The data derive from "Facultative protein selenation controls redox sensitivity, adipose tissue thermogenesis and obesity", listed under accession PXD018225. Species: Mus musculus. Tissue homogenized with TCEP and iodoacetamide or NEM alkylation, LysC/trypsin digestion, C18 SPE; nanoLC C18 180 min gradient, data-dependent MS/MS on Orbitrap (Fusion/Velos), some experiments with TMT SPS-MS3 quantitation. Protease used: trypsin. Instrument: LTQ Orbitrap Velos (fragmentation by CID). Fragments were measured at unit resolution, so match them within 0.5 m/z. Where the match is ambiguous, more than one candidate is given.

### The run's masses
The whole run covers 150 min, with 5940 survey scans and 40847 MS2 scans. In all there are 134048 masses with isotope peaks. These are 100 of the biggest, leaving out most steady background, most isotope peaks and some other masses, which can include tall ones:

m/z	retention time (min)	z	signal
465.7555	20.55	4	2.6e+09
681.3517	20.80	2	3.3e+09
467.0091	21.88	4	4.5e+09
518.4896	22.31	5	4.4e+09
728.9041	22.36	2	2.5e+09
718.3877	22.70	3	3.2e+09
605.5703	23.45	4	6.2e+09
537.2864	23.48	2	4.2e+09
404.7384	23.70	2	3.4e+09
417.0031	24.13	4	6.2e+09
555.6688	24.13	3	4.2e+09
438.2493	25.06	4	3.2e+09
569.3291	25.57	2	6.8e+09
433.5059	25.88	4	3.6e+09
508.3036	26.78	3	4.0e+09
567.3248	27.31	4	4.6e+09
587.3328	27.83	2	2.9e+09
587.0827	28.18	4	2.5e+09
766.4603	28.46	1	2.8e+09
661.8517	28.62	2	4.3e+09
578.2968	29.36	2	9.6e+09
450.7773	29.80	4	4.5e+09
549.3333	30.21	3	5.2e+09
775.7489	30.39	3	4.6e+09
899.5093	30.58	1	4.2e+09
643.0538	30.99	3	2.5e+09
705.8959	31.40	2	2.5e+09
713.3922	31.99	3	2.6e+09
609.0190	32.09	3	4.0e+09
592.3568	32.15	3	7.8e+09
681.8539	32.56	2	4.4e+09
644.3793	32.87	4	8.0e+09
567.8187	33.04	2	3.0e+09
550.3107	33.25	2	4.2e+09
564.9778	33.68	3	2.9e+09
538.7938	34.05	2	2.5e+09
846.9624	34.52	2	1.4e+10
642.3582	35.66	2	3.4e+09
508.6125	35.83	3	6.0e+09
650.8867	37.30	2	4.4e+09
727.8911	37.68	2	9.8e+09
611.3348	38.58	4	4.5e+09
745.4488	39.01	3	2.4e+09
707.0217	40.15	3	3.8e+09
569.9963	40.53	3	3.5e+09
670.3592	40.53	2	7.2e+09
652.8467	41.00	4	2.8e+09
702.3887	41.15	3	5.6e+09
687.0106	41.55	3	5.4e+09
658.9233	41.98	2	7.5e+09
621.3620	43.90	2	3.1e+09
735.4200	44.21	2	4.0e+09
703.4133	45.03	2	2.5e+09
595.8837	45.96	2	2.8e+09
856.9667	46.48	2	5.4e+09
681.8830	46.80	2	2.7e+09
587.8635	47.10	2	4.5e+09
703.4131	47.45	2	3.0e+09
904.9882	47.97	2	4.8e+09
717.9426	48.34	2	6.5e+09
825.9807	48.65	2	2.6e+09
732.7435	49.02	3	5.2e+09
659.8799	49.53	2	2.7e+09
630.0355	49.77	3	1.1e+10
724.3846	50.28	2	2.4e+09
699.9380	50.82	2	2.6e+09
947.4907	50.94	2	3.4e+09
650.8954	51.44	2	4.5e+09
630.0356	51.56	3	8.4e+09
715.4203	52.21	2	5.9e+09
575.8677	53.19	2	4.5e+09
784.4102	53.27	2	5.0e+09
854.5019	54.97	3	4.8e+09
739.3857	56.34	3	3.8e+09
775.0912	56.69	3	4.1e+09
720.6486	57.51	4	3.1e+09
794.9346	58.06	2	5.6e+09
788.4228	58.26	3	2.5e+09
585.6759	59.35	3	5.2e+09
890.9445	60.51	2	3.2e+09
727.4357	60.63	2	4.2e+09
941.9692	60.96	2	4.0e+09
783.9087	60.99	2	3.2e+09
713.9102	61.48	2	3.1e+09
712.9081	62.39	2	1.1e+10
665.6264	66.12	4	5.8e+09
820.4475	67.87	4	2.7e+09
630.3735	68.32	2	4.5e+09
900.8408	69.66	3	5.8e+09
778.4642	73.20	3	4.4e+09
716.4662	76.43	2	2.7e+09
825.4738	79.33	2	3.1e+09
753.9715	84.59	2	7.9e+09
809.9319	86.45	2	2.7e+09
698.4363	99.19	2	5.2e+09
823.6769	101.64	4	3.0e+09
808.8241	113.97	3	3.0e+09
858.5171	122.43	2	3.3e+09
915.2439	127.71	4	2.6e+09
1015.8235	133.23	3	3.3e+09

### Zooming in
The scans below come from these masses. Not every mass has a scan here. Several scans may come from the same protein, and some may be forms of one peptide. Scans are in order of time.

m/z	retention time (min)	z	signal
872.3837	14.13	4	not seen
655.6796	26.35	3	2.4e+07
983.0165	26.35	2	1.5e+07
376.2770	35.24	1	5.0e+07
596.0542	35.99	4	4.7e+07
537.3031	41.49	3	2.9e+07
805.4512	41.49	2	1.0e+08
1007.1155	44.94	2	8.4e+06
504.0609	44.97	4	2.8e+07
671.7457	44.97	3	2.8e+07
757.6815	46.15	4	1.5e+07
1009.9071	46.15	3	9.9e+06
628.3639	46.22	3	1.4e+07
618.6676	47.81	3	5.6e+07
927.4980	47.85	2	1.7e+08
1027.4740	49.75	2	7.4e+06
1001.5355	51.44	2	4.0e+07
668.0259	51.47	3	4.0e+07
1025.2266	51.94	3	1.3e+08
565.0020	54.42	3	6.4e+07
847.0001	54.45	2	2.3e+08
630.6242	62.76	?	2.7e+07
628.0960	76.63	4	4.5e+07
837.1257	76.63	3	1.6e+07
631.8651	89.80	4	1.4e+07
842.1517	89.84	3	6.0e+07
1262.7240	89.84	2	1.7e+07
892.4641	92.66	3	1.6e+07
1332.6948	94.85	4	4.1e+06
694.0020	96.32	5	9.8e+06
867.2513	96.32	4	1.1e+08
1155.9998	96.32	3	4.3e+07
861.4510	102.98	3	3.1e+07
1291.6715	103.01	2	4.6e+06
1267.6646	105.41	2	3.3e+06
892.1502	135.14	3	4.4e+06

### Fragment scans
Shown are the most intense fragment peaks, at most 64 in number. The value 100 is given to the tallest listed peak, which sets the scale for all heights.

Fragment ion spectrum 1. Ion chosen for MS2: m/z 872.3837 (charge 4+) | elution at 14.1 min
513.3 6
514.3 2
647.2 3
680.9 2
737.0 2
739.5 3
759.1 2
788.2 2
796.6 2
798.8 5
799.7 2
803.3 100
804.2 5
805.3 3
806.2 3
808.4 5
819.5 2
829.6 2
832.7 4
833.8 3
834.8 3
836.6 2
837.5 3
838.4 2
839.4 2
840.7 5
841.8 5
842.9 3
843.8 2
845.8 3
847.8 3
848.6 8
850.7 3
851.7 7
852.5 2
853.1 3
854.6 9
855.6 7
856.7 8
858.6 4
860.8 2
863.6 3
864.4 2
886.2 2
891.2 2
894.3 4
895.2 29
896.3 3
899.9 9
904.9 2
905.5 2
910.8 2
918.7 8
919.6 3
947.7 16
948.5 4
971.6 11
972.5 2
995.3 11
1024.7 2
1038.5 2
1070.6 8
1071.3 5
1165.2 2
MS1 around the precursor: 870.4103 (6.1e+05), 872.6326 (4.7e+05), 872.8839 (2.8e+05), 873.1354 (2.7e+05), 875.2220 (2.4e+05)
Assignment: unknown

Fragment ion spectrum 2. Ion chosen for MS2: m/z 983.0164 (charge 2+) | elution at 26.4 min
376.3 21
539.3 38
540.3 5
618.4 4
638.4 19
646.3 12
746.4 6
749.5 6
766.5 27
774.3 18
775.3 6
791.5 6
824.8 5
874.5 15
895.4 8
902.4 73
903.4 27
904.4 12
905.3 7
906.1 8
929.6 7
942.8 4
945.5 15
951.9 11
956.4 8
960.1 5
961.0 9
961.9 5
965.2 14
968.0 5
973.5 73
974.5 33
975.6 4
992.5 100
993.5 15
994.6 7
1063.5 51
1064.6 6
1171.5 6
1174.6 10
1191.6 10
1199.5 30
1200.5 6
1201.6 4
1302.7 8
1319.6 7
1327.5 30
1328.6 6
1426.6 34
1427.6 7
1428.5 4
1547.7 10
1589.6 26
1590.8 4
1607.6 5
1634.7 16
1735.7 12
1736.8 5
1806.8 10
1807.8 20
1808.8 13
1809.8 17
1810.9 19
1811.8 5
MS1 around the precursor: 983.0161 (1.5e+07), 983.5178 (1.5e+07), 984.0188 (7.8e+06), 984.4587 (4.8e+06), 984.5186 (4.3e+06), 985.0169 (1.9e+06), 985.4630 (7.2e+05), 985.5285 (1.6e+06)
Assignment: [TMT6plex]-TSC[Nethylmaleimide]QQAPEQVYK[TMT6plex] 99%
Marked peaks: y1 at 376.3, y2 at 539.3, y3 at 638.4, y4 at 766.5, y5 at 895.4, y6 at 992.5, y7 at 1063.5, y8 at 1191.6, y9 at 1319.6, y10 at 1547.7, y11 at 1634.7, b3 at 646.3, b4 at 774.3, b5 at 902.4, b6 at 973.5, b8 at 1199.5, b9 at 1327.5, b10 at 1426.6, b11 at 1589.6, y4-NH3 at 749.5, y8-NH3 at 1174.6, y9-NH3 at 1302.7, b6-NH3 at 956.4, a3 at 618.4, a4 at 746.4, a5 at 874.5, a6 at 945.5, a8 at 1171.5, y2 13C at 540.3, b4 13C at 775.3, b5 13C at 903.4, y6 13C at 993.5, y7 13C at 1064.6, b8 13C at 1200.5, b9 13C at 1328.6, b10 13C at 1427.6

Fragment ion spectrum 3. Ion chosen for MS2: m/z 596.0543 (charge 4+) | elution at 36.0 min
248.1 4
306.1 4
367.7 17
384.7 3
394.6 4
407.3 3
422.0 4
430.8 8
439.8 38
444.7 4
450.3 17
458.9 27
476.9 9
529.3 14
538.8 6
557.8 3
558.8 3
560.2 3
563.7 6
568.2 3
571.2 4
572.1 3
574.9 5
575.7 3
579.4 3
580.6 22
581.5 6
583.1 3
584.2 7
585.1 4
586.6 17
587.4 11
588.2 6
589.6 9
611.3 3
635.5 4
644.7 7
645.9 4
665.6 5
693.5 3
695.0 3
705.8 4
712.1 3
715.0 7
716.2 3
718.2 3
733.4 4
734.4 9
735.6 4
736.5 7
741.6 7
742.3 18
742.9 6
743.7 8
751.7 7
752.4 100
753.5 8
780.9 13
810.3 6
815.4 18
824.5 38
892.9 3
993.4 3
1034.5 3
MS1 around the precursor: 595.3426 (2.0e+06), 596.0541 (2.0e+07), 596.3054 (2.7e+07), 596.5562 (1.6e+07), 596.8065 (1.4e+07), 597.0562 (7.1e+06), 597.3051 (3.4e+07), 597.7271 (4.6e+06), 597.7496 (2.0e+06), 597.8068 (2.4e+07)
Assignment: [TMT6plex]-SK[TMT6plex]NQPFC[Nethylmaleimide]DGSHFFQR 99%
Marked peaks: y3 at 450.3, y5 at 734.4, y5++ at 367.7, y7++ at 439.8, y8 at 993.4, y9++ at 611.3, y11++ at 733.4, b4++ at 458.9, b7++ at 695.0, b8++ at 752.4, b9++ at 780.9, b10++ at 824.5, b11++ at 892.9, b10-H2O++ at 815.4, y5 13C at 735.6

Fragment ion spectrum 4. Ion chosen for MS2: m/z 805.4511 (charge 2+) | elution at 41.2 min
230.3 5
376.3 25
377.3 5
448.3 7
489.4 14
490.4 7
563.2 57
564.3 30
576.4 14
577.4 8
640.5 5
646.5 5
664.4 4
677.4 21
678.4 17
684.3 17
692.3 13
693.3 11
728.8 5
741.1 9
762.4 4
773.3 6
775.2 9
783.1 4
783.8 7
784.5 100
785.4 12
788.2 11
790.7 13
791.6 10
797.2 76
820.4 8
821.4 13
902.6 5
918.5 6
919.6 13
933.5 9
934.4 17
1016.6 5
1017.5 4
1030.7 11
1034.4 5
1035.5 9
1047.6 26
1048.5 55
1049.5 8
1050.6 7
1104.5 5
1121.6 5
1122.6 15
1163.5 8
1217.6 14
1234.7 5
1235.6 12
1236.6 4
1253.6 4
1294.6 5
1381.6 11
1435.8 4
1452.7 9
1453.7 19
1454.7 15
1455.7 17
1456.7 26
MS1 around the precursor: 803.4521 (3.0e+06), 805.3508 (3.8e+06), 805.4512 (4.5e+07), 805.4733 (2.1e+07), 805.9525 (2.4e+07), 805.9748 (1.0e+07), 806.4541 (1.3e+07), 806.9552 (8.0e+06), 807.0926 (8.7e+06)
Assignment: [TMT6plex]-SMDEQLTSLK[TMT6plex] 99%
Marked peaks: y1 at 376.3, y2 at 489.4, y3 at 576.4, y4 at 677.4, y5 at 790.7, y6 at 918.5, y7 at 1047.6, b2 at 448.3, b3 at 563.2, b4 at 692.3, b5 at 820.4, b6 at 933.5, b7 at 1034.4, b8 at 1121.6, b9 at 1234.7, y7-NH3 at 1030.7, b7-H2O at 1016.6, b8-NH3 at 1104.5, b9-NH3 at 1217.6, a4 at 664.4, p-NH3++ at 797.2, y1 13C at 377.3

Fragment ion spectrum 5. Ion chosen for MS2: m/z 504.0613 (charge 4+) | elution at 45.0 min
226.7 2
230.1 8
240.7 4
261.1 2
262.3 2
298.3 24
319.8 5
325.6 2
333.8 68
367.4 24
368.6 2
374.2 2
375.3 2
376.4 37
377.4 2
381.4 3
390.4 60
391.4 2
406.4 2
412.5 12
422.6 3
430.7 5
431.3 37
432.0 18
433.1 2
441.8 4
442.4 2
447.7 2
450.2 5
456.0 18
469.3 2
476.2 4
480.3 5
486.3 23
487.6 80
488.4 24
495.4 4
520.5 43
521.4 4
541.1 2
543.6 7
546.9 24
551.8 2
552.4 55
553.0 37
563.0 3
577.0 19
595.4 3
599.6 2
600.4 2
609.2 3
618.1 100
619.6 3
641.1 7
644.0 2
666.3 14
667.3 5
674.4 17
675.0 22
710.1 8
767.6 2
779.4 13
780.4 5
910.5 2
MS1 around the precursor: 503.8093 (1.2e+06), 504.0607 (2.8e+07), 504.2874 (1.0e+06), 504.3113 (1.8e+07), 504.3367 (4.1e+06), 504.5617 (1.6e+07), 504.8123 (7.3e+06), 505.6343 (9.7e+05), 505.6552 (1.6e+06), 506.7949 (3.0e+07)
Assignment: [TMT6plex]-LHDALMELQK[TMT6plex]K[TMT6plex] 99%
Marked peaks: y1 at 376.4, y2++ at 367.4, y3++ at 431.3, y5++ at 552.4, y6++ at 618.1, y6+++ at 412.5, y7++ at 674.4, y8++ at 710.1, y9++ at 767.6, b2 at 480.3, b2++ at 240.7, b3 at 595.4, b3++ at 298.3, b4 at 666.3, b4++ at 333.8, b5 at 779.4, b5++ at 390.4, b6 at 910.5, b6++ at 456.0, b7++ at 520.5, b8++ at 577.0, b9++ at 641.1, b10+++ at 546.9, y1 13C at 377.4, b4 13C at 667.3, b5 13C at 780.4

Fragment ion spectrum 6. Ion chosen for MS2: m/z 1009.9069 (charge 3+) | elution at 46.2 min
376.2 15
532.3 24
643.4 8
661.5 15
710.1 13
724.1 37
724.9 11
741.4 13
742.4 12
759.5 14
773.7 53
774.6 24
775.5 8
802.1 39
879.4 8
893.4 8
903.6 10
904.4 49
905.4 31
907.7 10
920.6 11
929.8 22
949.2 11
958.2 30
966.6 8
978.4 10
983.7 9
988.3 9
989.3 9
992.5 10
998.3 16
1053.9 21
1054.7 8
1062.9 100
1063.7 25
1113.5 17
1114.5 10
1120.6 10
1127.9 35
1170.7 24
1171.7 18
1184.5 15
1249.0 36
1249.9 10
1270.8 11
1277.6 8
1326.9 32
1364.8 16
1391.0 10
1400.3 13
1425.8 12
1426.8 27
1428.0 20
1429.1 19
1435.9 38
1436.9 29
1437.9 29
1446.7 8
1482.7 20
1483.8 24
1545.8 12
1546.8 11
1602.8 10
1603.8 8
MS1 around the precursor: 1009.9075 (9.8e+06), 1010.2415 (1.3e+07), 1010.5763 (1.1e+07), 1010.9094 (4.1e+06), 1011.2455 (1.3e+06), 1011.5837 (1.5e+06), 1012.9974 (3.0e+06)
Assignment: [TMT6plex]-ATSTAQDK[TMT6plex]GQVGPGTGPLELEGVK[TMT6plex] 99%
Marked peaks: y1 at 376.2, y3 at 532.3, y6 at 903.6, y8 at 1113.5, y9 at 1170.7, y12 at 1425.8, y13 at 1482.7, y17++ at 1062.9, y18++ at 1120.6, b7 at 904.4, b10 at 1446.7, b10++ at 724.1, b11 at 1545.8, b11++ at 773.7, b12 at 1602.8, b12++ at 802.1, b14++ at 879.4, b15++ at 929.8, b16++ at 958.2, b19++ at 1127.9, b21++ at 1249.0, b22++ at 1277.6, b23++ at 1326.9, b15-H2O++ at 920.6, b16-H2O++ at 949.2, y4 or b5 at 661.5, y19++ or b20++ at 1184.5, b7 13C at 905.4, y8 13C at 1114.5, y9 13C at 1171.7, b11 13C at 1546.8, b12 13C at 1603.8

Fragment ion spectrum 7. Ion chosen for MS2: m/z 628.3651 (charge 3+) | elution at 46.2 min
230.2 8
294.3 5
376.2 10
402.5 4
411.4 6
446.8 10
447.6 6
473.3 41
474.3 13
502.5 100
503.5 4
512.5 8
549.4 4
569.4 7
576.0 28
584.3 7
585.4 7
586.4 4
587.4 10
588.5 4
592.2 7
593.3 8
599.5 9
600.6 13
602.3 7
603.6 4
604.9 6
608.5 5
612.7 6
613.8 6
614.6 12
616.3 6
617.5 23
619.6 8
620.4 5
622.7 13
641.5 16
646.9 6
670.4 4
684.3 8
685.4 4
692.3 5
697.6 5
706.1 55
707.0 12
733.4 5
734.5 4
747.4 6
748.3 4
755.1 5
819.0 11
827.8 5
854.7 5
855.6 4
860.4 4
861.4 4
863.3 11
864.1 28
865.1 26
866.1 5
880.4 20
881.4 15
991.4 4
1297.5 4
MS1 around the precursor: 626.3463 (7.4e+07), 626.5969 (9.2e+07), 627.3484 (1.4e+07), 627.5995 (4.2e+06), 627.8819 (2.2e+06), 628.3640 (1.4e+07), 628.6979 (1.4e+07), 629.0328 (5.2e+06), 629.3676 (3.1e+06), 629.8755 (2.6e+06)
Assignment: [TMT6plex]-K[TMT6plex]PFGDFMEPK[TMT6plex] 99%
Marked peaks: y1 at 376.2, y2 at 473.3, y3 at 602.3, y4 at 733.4, y5 at 880.4, y8++ at 600.6, b1 at 587.4, b1++ at 294.3, b2 at 684.3, b5++ at 502.5, b6++ at 576.0, b7++ at 641.5, b8++ at 706.1, y3-H2O at 584.3, y3-NH3 at 585.4, p-H2O+++ at 622.7, y2 13C at 474.3, b1 13C at 588.5, b2 13C at 685.4

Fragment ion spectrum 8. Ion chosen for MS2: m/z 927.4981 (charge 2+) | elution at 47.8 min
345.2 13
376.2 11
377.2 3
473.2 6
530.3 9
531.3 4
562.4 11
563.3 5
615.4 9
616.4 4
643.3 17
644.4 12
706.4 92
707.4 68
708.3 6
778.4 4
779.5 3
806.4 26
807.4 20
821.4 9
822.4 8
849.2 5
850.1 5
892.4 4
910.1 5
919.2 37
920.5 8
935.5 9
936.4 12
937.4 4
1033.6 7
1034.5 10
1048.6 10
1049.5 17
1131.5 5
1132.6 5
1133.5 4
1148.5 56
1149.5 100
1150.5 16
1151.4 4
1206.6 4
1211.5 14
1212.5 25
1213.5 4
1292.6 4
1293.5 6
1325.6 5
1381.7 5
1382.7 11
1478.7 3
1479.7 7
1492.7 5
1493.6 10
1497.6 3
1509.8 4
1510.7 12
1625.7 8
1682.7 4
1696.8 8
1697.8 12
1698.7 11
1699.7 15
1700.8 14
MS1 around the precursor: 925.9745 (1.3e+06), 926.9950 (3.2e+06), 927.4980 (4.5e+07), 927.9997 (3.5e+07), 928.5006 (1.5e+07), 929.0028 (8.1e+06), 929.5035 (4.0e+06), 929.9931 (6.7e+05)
Assignment: [TMT6plex]-DQGLYINDGSWK[TMT6plex] 99%
Marked peaks: y1 at 376.2, y2 at 562.4, y4 at 706.4, y5 at 821.4, y6 at 935.5, y7 at 1048.6, y8 at 1211.5, y10 at 1381.7, y11 at 1509.8, b1 at 345.2, b2 at 473.2, b3 at 530.3, b4 at 643.3, b5 at 806.4, b7 at 1033.6, b8 at 1148.5, b10 at 1292.6, b11 at 1478.7, y11-NH3 at 1492.7, b8-NH3 at 1131.5, a4 at 615.4, a5 at 778.4, y1 13C at 377.2, b3 13C at 531.3, y2 13C at 563.3

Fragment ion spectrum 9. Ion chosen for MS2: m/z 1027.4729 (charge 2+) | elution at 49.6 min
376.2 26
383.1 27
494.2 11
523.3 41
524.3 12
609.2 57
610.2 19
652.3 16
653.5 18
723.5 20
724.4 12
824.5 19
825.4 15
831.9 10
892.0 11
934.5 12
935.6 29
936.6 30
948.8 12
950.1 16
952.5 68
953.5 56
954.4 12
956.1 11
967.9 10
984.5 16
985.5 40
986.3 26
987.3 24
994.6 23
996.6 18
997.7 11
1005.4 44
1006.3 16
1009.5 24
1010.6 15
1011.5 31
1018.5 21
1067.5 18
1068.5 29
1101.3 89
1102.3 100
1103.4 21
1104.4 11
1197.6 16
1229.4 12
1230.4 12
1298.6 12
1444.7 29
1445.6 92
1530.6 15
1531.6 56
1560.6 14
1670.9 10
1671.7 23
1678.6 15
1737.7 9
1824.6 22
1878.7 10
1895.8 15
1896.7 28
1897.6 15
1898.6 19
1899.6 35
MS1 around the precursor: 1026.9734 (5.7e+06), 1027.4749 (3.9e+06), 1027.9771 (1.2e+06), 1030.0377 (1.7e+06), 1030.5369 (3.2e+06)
Assignment: no confident match

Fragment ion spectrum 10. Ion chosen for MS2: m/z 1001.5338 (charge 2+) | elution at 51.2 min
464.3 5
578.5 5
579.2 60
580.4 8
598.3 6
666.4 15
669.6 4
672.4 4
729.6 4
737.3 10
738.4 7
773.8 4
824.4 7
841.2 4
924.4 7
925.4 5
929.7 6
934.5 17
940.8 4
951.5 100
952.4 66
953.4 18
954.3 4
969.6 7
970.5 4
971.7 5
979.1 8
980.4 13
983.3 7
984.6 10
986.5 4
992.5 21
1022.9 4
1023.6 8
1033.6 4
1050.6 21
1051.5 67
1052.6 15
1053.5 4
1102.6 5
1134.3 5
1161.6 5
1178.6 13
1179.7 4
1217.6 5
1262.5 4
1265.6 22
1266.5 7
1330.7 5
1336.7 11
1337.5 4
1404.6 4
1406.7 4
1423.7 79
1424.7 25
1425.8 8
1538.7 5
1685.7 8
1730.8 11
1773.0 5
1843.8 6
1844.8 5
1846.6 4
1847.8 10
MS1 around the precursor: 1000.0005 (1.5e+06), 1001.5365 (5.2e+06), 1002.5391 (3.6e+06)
Assignment: [TMT6plex]-SFDSASQVPNAAAAAIPR 99%
Marked peaks: y6 at 598.3, y10 at 951.5, y11 at 1050.6, y12 at 1178.6, y13 at 1265.6, y14 at 1336.7, y15 at 1423.7, y16 at 1538.7, y17 at 1685.7, b2 at 464.3, b3 at 579.2, b4 at 666.4, b5 at 737.3, b6 at 824.4, b8 at 1051.5, b10 at 1262.5, b12 at 1404.6, b16 at 1730.8, y12-NH3 at 1161.6, y15-NH3 at 1406.7, a7 at 924.4, a8 at 1023.6, b7-H2O or y10-NH3 at 934.5, p-H2O++ at 992.5, b3 13C at 580.4, b8 13C at 1052.6, y12 13C at 1179.7, y13 13C at 1266.5, y14 13C at 1337.5, y15 13C at 1424.7

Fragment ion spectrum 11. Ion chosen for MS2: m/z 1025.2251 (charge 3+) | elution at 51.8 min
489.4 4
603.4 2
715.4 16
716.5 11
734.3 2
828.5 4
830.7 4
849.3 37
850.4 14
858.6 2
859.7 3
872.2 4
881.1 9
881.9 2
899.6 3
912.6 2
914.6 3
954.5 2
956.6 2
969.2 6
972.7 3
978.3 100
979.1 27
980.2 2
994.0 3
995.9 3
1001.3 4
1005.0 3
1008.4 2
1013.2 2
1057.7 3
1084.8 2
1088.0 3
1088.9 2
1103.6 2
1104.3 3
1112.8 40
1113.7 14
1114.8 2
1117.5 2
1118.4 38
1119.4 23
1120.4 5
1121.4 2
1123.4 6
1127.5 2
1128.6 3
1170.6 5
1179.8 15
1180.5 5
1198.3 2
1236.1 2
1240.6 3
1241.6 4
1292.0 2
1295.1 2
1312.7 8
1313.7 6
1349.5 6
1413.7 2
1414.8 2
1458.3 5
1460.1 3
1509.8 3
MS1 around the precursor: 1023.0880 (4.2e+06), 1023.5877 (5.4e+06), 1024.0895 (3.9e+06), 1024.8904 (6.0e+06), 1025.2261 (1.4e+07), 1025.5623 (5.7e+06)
Assignment: [TMT6plex]-SSAQMDGPDPSK[TMT6plex]TPSASAALPELK[TMT6plex] selected as M+1 99%
Marked peaks: y2 at 489.4, y4 at 715.4, y5 at 828.5, y6 at 899.6, y8 at 1057.7, y9 at 1128.6, y11 at 1312.7, y12 at 1413.7, y15++ at 978.3, y18++ at 1112.8, b5 at 734.3, b6 at 849.3, b9 at 1118.4, b13++ at 881.1, b16++ at 1008.4, b20++ at 1179.8, b6 13C at 850.4, b9 13C at 1119.4, y11 13C at 1313.7, y12 13C at 1414.8

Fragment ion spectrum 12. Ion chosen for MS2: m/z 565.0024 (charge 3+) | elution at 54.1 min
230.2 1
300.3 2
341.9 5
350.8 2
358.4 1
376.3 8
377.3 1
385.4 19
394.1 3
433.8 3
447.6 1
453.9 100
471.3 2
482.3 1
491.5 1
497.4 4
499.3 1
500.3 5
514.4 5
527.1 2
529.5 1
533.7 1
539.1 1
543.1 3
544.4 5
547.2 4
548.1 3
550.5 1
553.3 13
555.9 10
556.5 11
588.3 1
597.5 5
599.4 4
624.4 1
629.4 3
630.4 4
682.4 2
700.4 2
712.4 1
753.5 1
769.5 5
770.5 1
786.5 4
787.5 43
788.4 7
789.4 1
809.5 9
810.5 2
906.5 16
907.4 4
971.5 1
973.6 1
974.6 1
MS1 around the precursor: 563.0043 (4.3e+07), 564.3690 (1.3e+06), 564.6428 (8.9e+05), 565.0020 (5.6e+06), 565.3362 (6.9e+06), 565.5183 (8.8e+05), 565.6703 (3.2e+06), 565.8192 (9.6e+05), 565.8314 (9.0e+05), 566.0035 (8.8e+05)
Assignment: [TMT6plex]-AGIQTSPPIVPLDR 99%
Marked peaks: y4 at 500.3, y7 at 809.5, y8 at 906.5, y8++ at 453.9, y9++ at 497.4, b3 at 471.3, b5 at 700.4, b6 at 787.5, b10++ at 597.5, b5-H2O at 682.4, b6-H2O at 769.5, b7-H2O++ at 433.8, y3-H2O or b6-H2O++ at 385.4, b6-H2O 13C at 770.5, b6 13C at 788.4, y7 13C at 810.5, y8 13C at 907.4

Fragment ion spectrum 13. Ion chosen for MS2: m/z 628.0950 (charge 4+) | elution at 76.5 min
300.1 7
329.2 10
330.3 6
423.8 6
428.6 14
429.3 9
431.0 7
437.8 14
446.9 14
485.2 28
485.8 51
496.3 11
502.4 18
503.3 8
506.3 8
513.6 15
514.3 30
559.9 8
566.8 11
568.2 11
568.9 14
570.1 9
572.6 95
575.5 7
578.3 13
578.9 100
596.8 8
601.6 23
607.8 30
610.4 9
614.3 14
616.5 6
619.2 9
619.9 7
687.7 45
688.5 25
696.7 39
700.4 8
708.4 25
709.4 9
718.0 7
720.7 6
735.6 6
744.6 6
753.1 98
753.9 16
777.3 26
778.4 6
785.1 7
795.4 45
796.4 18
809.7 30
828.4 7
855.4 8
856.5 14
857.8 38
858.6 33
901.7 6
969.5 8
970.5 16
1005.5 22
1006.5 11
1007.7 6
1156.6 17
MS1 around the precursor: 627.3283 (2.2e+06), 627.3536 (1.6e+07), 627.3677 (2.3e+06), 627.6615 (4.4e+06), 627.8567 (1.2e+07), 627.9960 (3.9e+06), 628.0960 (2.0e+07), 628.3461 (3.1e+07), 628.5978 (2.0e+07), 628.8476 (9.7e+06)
Assignment: [TMT6plex]-YISDSPILQQFQHNIHLAR 99%
Marked peaks: y4 at 496.3, y7++ at 431.0, y9++ at 568.2, y11++ at 696.7, y12++ at 753.1, y12+++ at 502.4, y13++ at 809.7, y14++ at 857.8, y14+++ at 572.6, y15++ at 901.7, y15+++ at 601.6, b2 at 506.3, b4 at 708.4, b5 at 795.4, b7 at 1005.5, b10++ at 687.7, y8-H2O at 970.5, b5-H2O at 777.3, b4 13C at 709.4, b5-H2O 13C at 778.4, b5 13C at 796.4, b7 13C at 1006.5

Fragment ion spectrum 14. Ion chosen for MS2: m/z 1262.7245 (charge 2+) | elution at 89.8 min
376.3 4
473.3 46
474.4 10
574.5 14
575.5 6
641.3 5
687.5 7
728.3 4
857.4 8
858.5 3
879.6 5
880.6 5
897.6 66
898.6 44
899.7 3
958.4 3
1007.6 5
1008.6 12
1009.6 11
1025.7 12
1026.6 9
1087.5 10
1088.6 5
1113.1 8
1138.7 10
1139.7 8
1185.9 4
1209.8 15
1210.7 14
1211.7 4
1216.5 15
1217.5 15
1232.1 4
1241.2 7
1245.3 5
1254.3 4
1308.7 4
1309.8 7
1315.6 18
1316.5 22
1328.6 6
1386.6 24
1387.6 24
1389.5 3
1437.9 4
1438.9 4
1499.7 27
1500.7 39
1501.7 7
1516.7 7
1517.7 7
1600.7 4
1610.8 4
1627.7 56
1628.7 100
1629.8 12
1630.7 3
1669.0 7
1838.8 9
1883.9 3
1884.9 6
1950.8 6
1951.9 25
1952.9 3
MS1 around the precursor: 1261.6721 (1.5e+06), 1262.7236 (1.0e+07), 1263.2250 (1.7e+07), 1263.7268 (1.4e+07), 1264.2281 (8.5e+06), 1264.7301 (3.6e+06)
Assignment: [TMT6plex]-APSGVSETEEVALQPLLTPK[TMT6plex] 99%
Marked peaks: y1 at 376.3, y2 at 473.3, y3 at 574.5, y4 at 687.5, y6 at 897.6, y7 at 1025.7, y8 at 1138.7, y9 at 1209.8, y10 at 1308.7, y11 at 1437.9, y15 at 1883.9, b5 at 641.3, b6 at 728.3, b7 at 857.4, b8 at 958.4, b9 at 1087.5, b10 at 1216.5, b11 at 1315.6, b12 at 1386.6, b13 at 1499.7, b14 at 1627.7, y6-H2O at 879.6, y7-H2O at 1007.6, y7-NH3 at 1008.6, b14-NH3 at 1610.8, y2 13C at 474.4, y3 13C at 575.5, b7 13C at 858.5, y6 13C at 898.6, y7 13C at 1026.6, b9 13C at 1088.6, y8 13C at 1139.7, b12 13C at 1387.6, y11 13C at 1438.9

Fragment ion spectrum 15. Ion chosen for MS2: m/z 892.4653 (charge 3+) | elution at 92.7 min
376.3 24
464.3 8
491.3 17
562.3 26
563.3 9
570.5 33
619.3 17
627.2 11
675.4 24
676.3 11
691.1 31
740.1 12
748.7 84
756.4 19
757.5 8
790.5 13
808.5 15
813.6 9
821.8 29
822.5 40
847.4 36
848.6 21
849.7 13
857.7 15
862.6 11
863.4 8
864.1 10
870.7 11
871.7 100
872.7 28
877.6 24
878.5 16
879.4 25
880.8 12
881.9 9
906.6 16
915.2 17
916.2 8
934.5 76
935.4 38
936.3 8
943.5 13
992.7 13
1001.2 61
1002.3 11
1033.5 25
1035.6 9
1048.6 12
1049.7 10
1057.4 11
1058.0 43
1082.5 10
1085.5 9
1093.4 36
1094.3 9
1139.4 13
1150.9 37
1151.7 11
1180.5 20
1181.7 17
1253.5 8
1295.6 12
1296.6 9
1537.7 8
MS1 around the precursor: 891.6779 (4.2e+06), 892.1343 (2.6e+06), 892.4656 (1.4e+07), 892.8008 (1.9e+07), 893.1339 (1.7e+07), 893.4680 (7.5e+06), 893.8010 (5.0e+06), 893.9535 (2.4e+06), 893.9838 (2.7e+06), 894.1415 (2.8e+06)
Assignment: [TMT6plex]-EFLHNGPDLQDFVSGDLADK[TMT6plex] 99%
Marked peaks: y1 at 376.3, y2 at 491.3, y3 at 562.3, y4 at 675.4, y5 at 790.5, y6 at 847.4, y7 at 934.5, y8 at 1033.5, y9 at 1180.5, y10 at 1295.6, y18++ at 1085.5, b3 at 619.3, b4 at 756.4, b6++ at 464.3, b8 at 1139.4, b8++ at 570.5, b10++ at 691.1, b11++ at 748.7, b12++ at 821.8, b13++ at 871.7, b14++ at 915.2, b15++ at 943.5, b16++ at 1001.2, b17++ at 1057.4, b18++ at 1093.4, b19++ at 1150.9, b13-H2O++ at 862.6, b17-H2O++ at 1048.6, y3 13C at 563.3, y4 13C at 676.3, b4 13C at 757.5, y6 13C at 848.6, y7 13C at 935.4, y9 13C at 1181.7, y10 13C at 1296.6

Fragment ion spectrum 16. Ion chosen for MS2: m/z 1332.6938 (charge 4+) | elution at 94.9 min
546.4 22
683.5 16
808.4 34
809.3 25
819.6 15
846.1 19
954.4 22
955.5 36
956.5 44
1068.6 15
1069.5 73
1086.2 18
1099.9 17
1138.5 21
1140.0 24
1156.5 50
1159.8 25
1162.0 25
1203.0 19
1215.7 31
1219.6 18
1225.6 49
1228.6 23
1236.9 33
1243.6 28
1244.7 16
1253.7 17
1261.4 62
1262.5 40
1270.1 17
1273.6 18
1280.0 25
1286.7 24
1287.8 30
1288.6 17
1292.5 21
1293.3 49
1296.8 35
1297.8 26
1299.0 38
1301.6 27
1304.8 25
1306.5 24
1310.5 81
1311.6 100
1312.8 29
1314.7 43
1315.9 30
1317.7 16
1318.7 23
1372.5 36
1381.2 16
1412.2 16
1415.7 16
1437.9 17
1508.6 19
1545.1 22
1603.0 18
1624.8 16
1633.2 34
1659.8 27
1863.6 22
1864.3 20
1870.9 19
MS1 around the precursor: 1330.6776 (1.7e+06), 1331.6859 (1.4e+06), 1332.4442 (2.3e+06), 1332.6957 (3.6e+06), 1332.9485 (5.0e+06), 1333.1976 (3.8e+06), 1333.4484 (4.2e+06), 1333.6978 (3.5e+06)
Assignment: no peptide assigned

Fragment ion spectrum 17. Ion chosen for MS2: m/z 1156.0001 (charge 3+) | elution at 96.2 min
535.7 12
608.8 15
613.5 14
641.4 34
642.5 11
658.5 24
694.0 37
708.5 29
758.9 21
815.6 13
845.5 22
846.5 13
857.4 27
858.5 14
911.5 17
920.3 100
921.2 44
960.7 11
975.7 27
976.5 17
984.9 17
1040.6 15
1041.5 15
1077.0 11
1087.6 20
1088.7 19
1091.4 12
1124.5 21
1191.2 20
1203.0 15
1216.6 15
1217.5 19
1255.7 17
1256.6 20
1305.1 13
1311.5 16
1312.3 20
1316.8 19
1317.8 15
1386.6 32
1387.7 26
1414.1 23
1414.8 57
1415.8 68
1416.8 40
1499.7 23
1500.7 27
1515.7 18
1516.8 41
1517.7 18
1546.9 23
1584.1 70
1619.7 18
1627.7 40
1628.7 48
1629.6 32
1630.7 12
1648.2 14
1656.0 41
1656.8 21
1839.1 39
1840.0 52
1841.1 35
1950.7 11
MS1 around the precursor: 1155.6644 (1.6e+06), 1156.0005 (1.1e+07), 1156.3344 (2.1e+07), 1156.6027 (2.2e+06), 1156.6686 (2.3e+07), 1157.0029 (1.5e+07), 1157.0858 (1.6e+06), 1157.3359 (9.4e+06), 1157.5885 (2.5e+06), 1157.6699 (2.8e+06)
Relative to scan 14, the neutral mass is about 941.54 Da heavier. Recurring here: that scan's b5, b7, b9, b10, b12, b13 and b14. Shifted by that mass: scan 14's y1 to 1317.8 (y7 here), y2 to 1414.8 (y8 here), y3 to 1515.7 (y9 here), y6 to 1839.1 (y12 here).
Assignment: [TMT6plex]-APSGVSETEEVALQPLLTPK[TMT6plex]DEVQLK[TMT6plex] 99%
Marked peaks: y5 at 845.5, y7 at 1317.8, y8 at 1414.8, y9 at 1515.7, y12 at 1839.1, y12++ at 920.3, y14++ at 1040.6, y19++ at 1305.1, b5 at 641.4, b7 at 857.4, b9 at 1087.6, b10 at 1216.6, b10++ at 608.8, b11++ at 658.5, b12 at 1386.6, b13 at 1499.7, b14 at 1627.7, b21++ at 1311.5, y14+++ or b12++ at 694.0, b5 13C at 642.5, y5 13C at 846.5, b7 13C at 858.5, b12 13C at 1387.7, b13 13C at 1500.7, y12 13C at 1840.0

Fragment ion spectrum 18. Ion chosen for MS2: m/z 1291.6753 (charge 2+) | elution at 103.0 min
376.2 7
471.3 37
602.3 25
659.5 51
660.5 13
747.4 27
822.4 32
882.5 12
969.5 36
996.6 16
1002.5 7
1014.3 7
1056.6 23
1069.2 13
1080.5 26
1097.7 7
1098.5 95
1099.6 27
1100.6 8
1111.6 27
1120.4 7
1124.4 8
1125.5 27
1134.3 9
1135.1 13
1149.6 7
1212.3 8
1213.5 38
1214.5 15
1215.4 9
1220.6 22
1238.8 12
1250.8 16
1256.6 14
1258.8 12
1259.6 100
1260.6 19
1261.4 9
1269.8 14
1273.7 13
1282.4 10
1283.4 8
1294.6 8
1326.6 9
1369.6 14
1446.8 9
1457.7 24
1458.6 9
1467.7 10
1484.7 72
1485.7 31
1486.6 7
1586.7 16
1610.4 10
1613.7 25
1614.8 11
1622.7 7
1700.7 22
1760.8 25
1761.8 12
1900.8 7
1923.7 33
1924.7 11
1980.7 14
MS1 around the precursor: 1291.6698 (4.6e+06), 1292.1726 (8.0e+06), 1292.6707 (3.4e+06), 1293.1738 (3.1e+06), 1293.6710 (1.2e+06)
Assignment: [TMT6plex]-IQPGGTVNEMLDEFYGPEK[TMT6plex] 99%
Marked peaks: y1 at 376.2, y3 at 602.3, y4 at 659.5, y5 at 822.4, y6 at 969.5, y7 at 1098.5, y8 at 1213.5, y9 at 1326.6, y10 at 1457.7, y11 at 1586.7, y12 at 1700.7, y14 at 1900.8, y17++ at 1056.6, y18++ at 1120.4, b2 at 471.3, b7 at 882.5, b8 at 996.6, b9 at 1125.5, b10 at 1256.6, b11 at 1369.6, b12 at 1484.7, b13 at 1613.7, b14 at 1760.8, b15 at 1923.7, y7-H2O at 1080.5, y18-H2O++ at 1111.6, b12-NH3 at 1467.7, a9 at 1097.7, p-H2O++ at 1282.4, y4 13C at 660.5, y7 13C at 1099.6, y8 13C at 1214.5, y10 13C at 1458.6, b12 13C at 1485.7, b13 13C at 1614.8, b14 13C at 1761.8, b15 13C at 1924.7

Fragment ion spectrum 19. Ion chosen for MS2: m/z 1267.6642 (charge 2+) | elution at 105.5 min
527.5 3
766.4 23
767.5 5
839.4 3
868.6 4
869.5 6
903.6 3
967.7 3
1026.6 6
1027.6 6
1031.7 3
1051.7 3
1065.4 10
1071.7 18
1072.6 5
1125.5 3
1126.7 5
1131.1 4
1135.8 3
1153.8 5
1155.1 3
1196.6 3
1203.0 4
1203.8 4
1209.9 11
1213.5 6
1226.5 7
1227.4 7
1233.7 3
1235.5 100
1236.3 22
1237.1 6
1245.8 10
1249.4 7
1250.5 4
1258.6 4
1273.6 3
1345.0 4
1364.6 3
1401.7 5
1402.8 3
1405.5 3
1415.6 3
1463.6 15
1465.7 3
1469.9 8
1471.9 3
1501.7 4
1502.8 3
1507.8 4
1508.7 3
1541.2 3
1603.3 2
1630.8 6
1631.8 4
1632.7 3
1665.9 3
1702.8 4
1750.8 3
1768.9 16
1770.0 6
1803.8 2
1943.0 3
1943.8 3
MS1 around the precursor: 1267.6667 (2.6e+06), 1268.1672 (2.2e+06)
Assignment: [TMT6plex]-EEYDPSDC[Nethylmaleimide]AVPISTALIK[TMT6plex] 60%
Marked peaks: y8 at 1071.7, y11 at 1469.9, y14 at 1768.9, b4 at 766.4, b7 at 1065.4, b9 at 1364.6, b10 at 1463.6, y9-NH3 at 1153.8, p-H2O++ at 1258.6, b4 13C at 767.5, y8 13C at 1072.6, y14 13C at 1770.0

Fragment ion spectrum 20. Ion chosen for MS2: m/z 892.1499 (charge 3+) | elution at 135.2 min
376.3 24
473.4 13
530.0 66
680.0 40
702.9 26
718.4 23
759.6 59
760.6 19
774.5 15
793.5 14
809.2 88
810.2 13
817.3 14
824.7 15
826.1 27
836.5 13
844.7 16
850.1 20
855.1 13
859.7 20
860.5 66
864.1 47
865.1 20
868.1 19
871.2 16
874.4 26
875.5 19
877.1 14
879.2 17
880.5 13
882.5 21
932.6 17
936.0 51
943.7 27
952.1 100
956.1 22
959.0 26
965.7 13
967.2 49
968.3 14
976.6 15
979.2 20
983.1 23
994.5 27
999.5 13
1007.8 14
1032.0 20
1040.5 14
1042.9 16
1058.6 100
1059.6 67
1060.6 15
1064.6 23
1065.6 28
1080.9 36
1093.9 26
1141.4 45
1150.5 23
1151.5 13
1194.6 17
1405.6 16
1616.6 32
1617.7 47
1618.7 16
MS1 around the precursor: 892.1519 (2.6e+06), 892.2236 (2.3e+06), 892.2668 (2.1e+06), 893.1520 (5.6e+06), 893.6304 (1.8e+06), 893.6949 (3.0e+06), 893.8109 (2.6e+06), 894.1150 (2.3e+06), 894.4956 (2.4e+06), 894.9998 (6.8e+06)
Assignment: [TMT6plex]-VLVEDYC[Nethylmaleimide]C[Nethylmaleimide]LVPGSVQTLK[TMT6plex] 90%
Marked peaks: y1 at 376.3, y4 at 718.4, y5 at 817.3, y8 at 1058.6, y8++ at 530.0, y12++ at 864.1, b9++ at 759.6, b10 at 1616.6, b10++ at 809.2, b14++ at 979.2, b15++ at 1042.9, b16++ at 1093.9, b17++ at 1150.5, y8-H2O at 1040.5, y12-H2O++ at 855.1, b12-H2O++ at 877.1, b17-H2O++ at 1141.4, y8 13C at 1059.6

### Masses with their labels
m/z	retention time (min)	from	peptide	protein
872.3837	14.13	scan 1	unassigned	-
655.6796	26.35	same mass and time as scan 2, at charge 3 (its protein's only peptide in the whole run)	[TMT6plex]-TSC[Nethylmaleimide]QQAPEQVYK[TMT6plex]	Chpt1 (rests on one peptide)
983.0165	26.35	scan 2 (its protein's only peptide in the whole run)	[TMT6plex]-TSC[Nethylmaleimide]QQAPEQVYK[TMT6plex]	Chpt1 (rests on one peptide)
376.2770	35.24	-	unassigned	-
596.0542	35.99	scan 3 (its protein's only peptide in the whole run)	[TMT6plex]-SK[TMT6plex]NQPFC[Nethylmaleimide]DGSHFFQR	Cisd3 (rests on one peptide)
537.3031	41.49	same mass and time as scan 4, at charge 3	[TMT6plex]-SMDEQLTSLK[TMT6plex]	Utrn
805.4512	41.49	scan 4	[TMT6plex]-SMDEQLTSLK[TMT6plex]	Utrn
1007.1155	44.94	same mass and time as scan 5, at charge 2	[TMT6plex]-LHDALMELQK[TMT6plex]K[TMT6plex]	Utrn
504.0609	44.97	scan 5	[TMT6plex]-LHDALMELQK[TMT6plex]K[TMT6plex]	Utrn
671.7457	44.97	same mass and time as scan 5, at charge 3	[TMT6plex]-LHDALMELQK[TMT6plex]K[TMT6plex]	Utrn
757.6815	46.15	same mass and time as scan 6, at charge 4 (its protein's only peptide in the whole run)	[TMT6plex]-ATSTAQDK[TMT6plex]GQVGPGTGPLELEGVK[TMT6plex]	Vasn (rests on one peptide)
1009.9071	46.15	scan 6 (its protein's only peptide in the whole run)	[TMT6plex]-ATSTAQDK[TMT6plex]GQVGPGTGPLELEGVK[TMT6plex]	Vasn (rests on one peptide)
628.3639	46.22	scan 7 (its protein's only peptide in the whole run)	[TMT6plex]-K[TMT6plex]PFGDFMEPK[TMT6plex]	Pparg (rests on one peptide)
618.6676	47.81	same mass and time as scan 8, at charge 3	[TMT6plex]-DQGLYINDGSWK[TMT6plex]	Nmnat3
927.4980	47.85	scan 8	[TMT6plex]-DQGLYINDGSWK[TMT6plex]	Nmnat3
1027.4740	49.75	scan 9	unassigned	-
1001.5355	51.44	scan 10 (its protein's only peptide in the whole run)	[TMT6plex]-SFDSASQVPNAAAAAIPR	Specc1l (rests on one peptide)
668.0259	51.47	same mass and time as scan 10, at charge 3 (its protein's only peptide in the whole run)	[TMT6plex]-SFDSASQVPNAAAAAIPR	Specc1l (rests on one peptide)
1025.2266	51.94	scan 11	[TMT6plex]-SSAQMDGPDPSK[TMT6plex]TPSASAALPELK[TMT6plex] selected as M+1	Nmnat3
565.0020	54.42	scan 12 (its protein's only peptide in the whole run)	[TMT6plex]-AGIQTSPPIVPLDR	Pex16 (rests on one peptide)
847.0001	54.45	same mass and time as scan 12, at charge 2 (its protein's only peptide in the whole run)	[TMT6plex]-AGIQTSPPIVPLDR	Pex16 (rests on one peptide)
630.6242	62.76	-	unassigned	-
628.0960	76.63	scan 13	[TMT6plex]-YISDSPILQQFQHNIHLAR	Nmnat3
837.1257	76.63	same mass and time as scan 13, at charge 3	[TMT6plex]-YISDSPILQQFQHNIHLAR	Nmnat3
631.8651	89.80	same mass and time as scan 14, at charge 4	[TMT6plex]-APSGVSETEEVALQPLLTPK[TMT6plex]	Zdhhc5
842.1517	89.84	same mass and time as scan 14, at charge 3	[TMT6plex]-APSGVSETEEVALQPLLTPK[TMT6plex]	Zdhhc5
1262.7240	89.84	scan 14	[TMT6plex]-APSGVSETEEVALQPLLTPK[TMT6plex]	Zdhhc5
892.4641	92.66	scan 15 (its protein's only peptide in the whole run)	[TMT6plex]-EFLHNGPDLQDFVSGDLADK[TMT6plex]	Lias (rests on one peptide)
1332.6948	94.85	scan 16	unassigned	-
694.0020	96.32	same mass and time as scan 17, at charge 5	[TMT6plex]-APSGVSETEEVALQPLLTPK[TMT6plex]DEVQLK[TMT6plex]	Zdhhc5
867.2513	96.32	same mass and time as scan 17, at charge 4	[TMT6plex]-APSGVSETEEVALQPLLTPK[TMT6plex]DEVQLK[TMT6plex]	Zdhhc5
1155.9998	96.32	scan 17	[TMT6plex]-APSGVSETEEVALQPLLTPK[TMT6plex]DEVQLK[TMT6plex]	Zdhhc5
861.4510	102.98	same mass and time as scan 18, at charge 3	[TMT6plex]-IQPGGTVNEMLDEFYGPEK[TMT6plex]	Vps13b
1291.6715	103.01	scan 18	[TMT6plex]-IQPGGTVNEMLDEFYGPEK[TMT6plex]	Vps13b
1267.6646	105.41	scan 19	[TMT6plex]-EEYDPSDC[Nethylmaleimide]AVPISTALIK[TMT6plex] (uncertain)	Vps13b, if the peptide is right
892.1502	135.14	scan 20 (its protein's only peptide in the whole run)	[TMT6plex]-VLVEDYC[Nethylmaleimide]C[Nethylmaleimide]LVPGSVQTLK[TMT6plex]	Ints15 (rests on one peptide)

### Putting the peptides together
- Scans 4 and 5: 2 peptides of Utrophin (Utrn, E9Q6R7). These scans cover residues 415-425 and 1513-1522 of its 3430 residues.
- Scans 8, 11 and 13: 3 peptides of Nicotinamide/nicotinic acid mononucleotide adenylyltransferase 3 (Nmnat3, Q99JR6). These scans cover residues 107-130, 174-192 and 228-239 of its 245 residues.
- Scans 14 and 17: 2 peptides of Palmitoyltransferase ZDHHC5 (Zdhhc5, Q8VDZ4). These scans cover residues 642-667 of its 715 residues.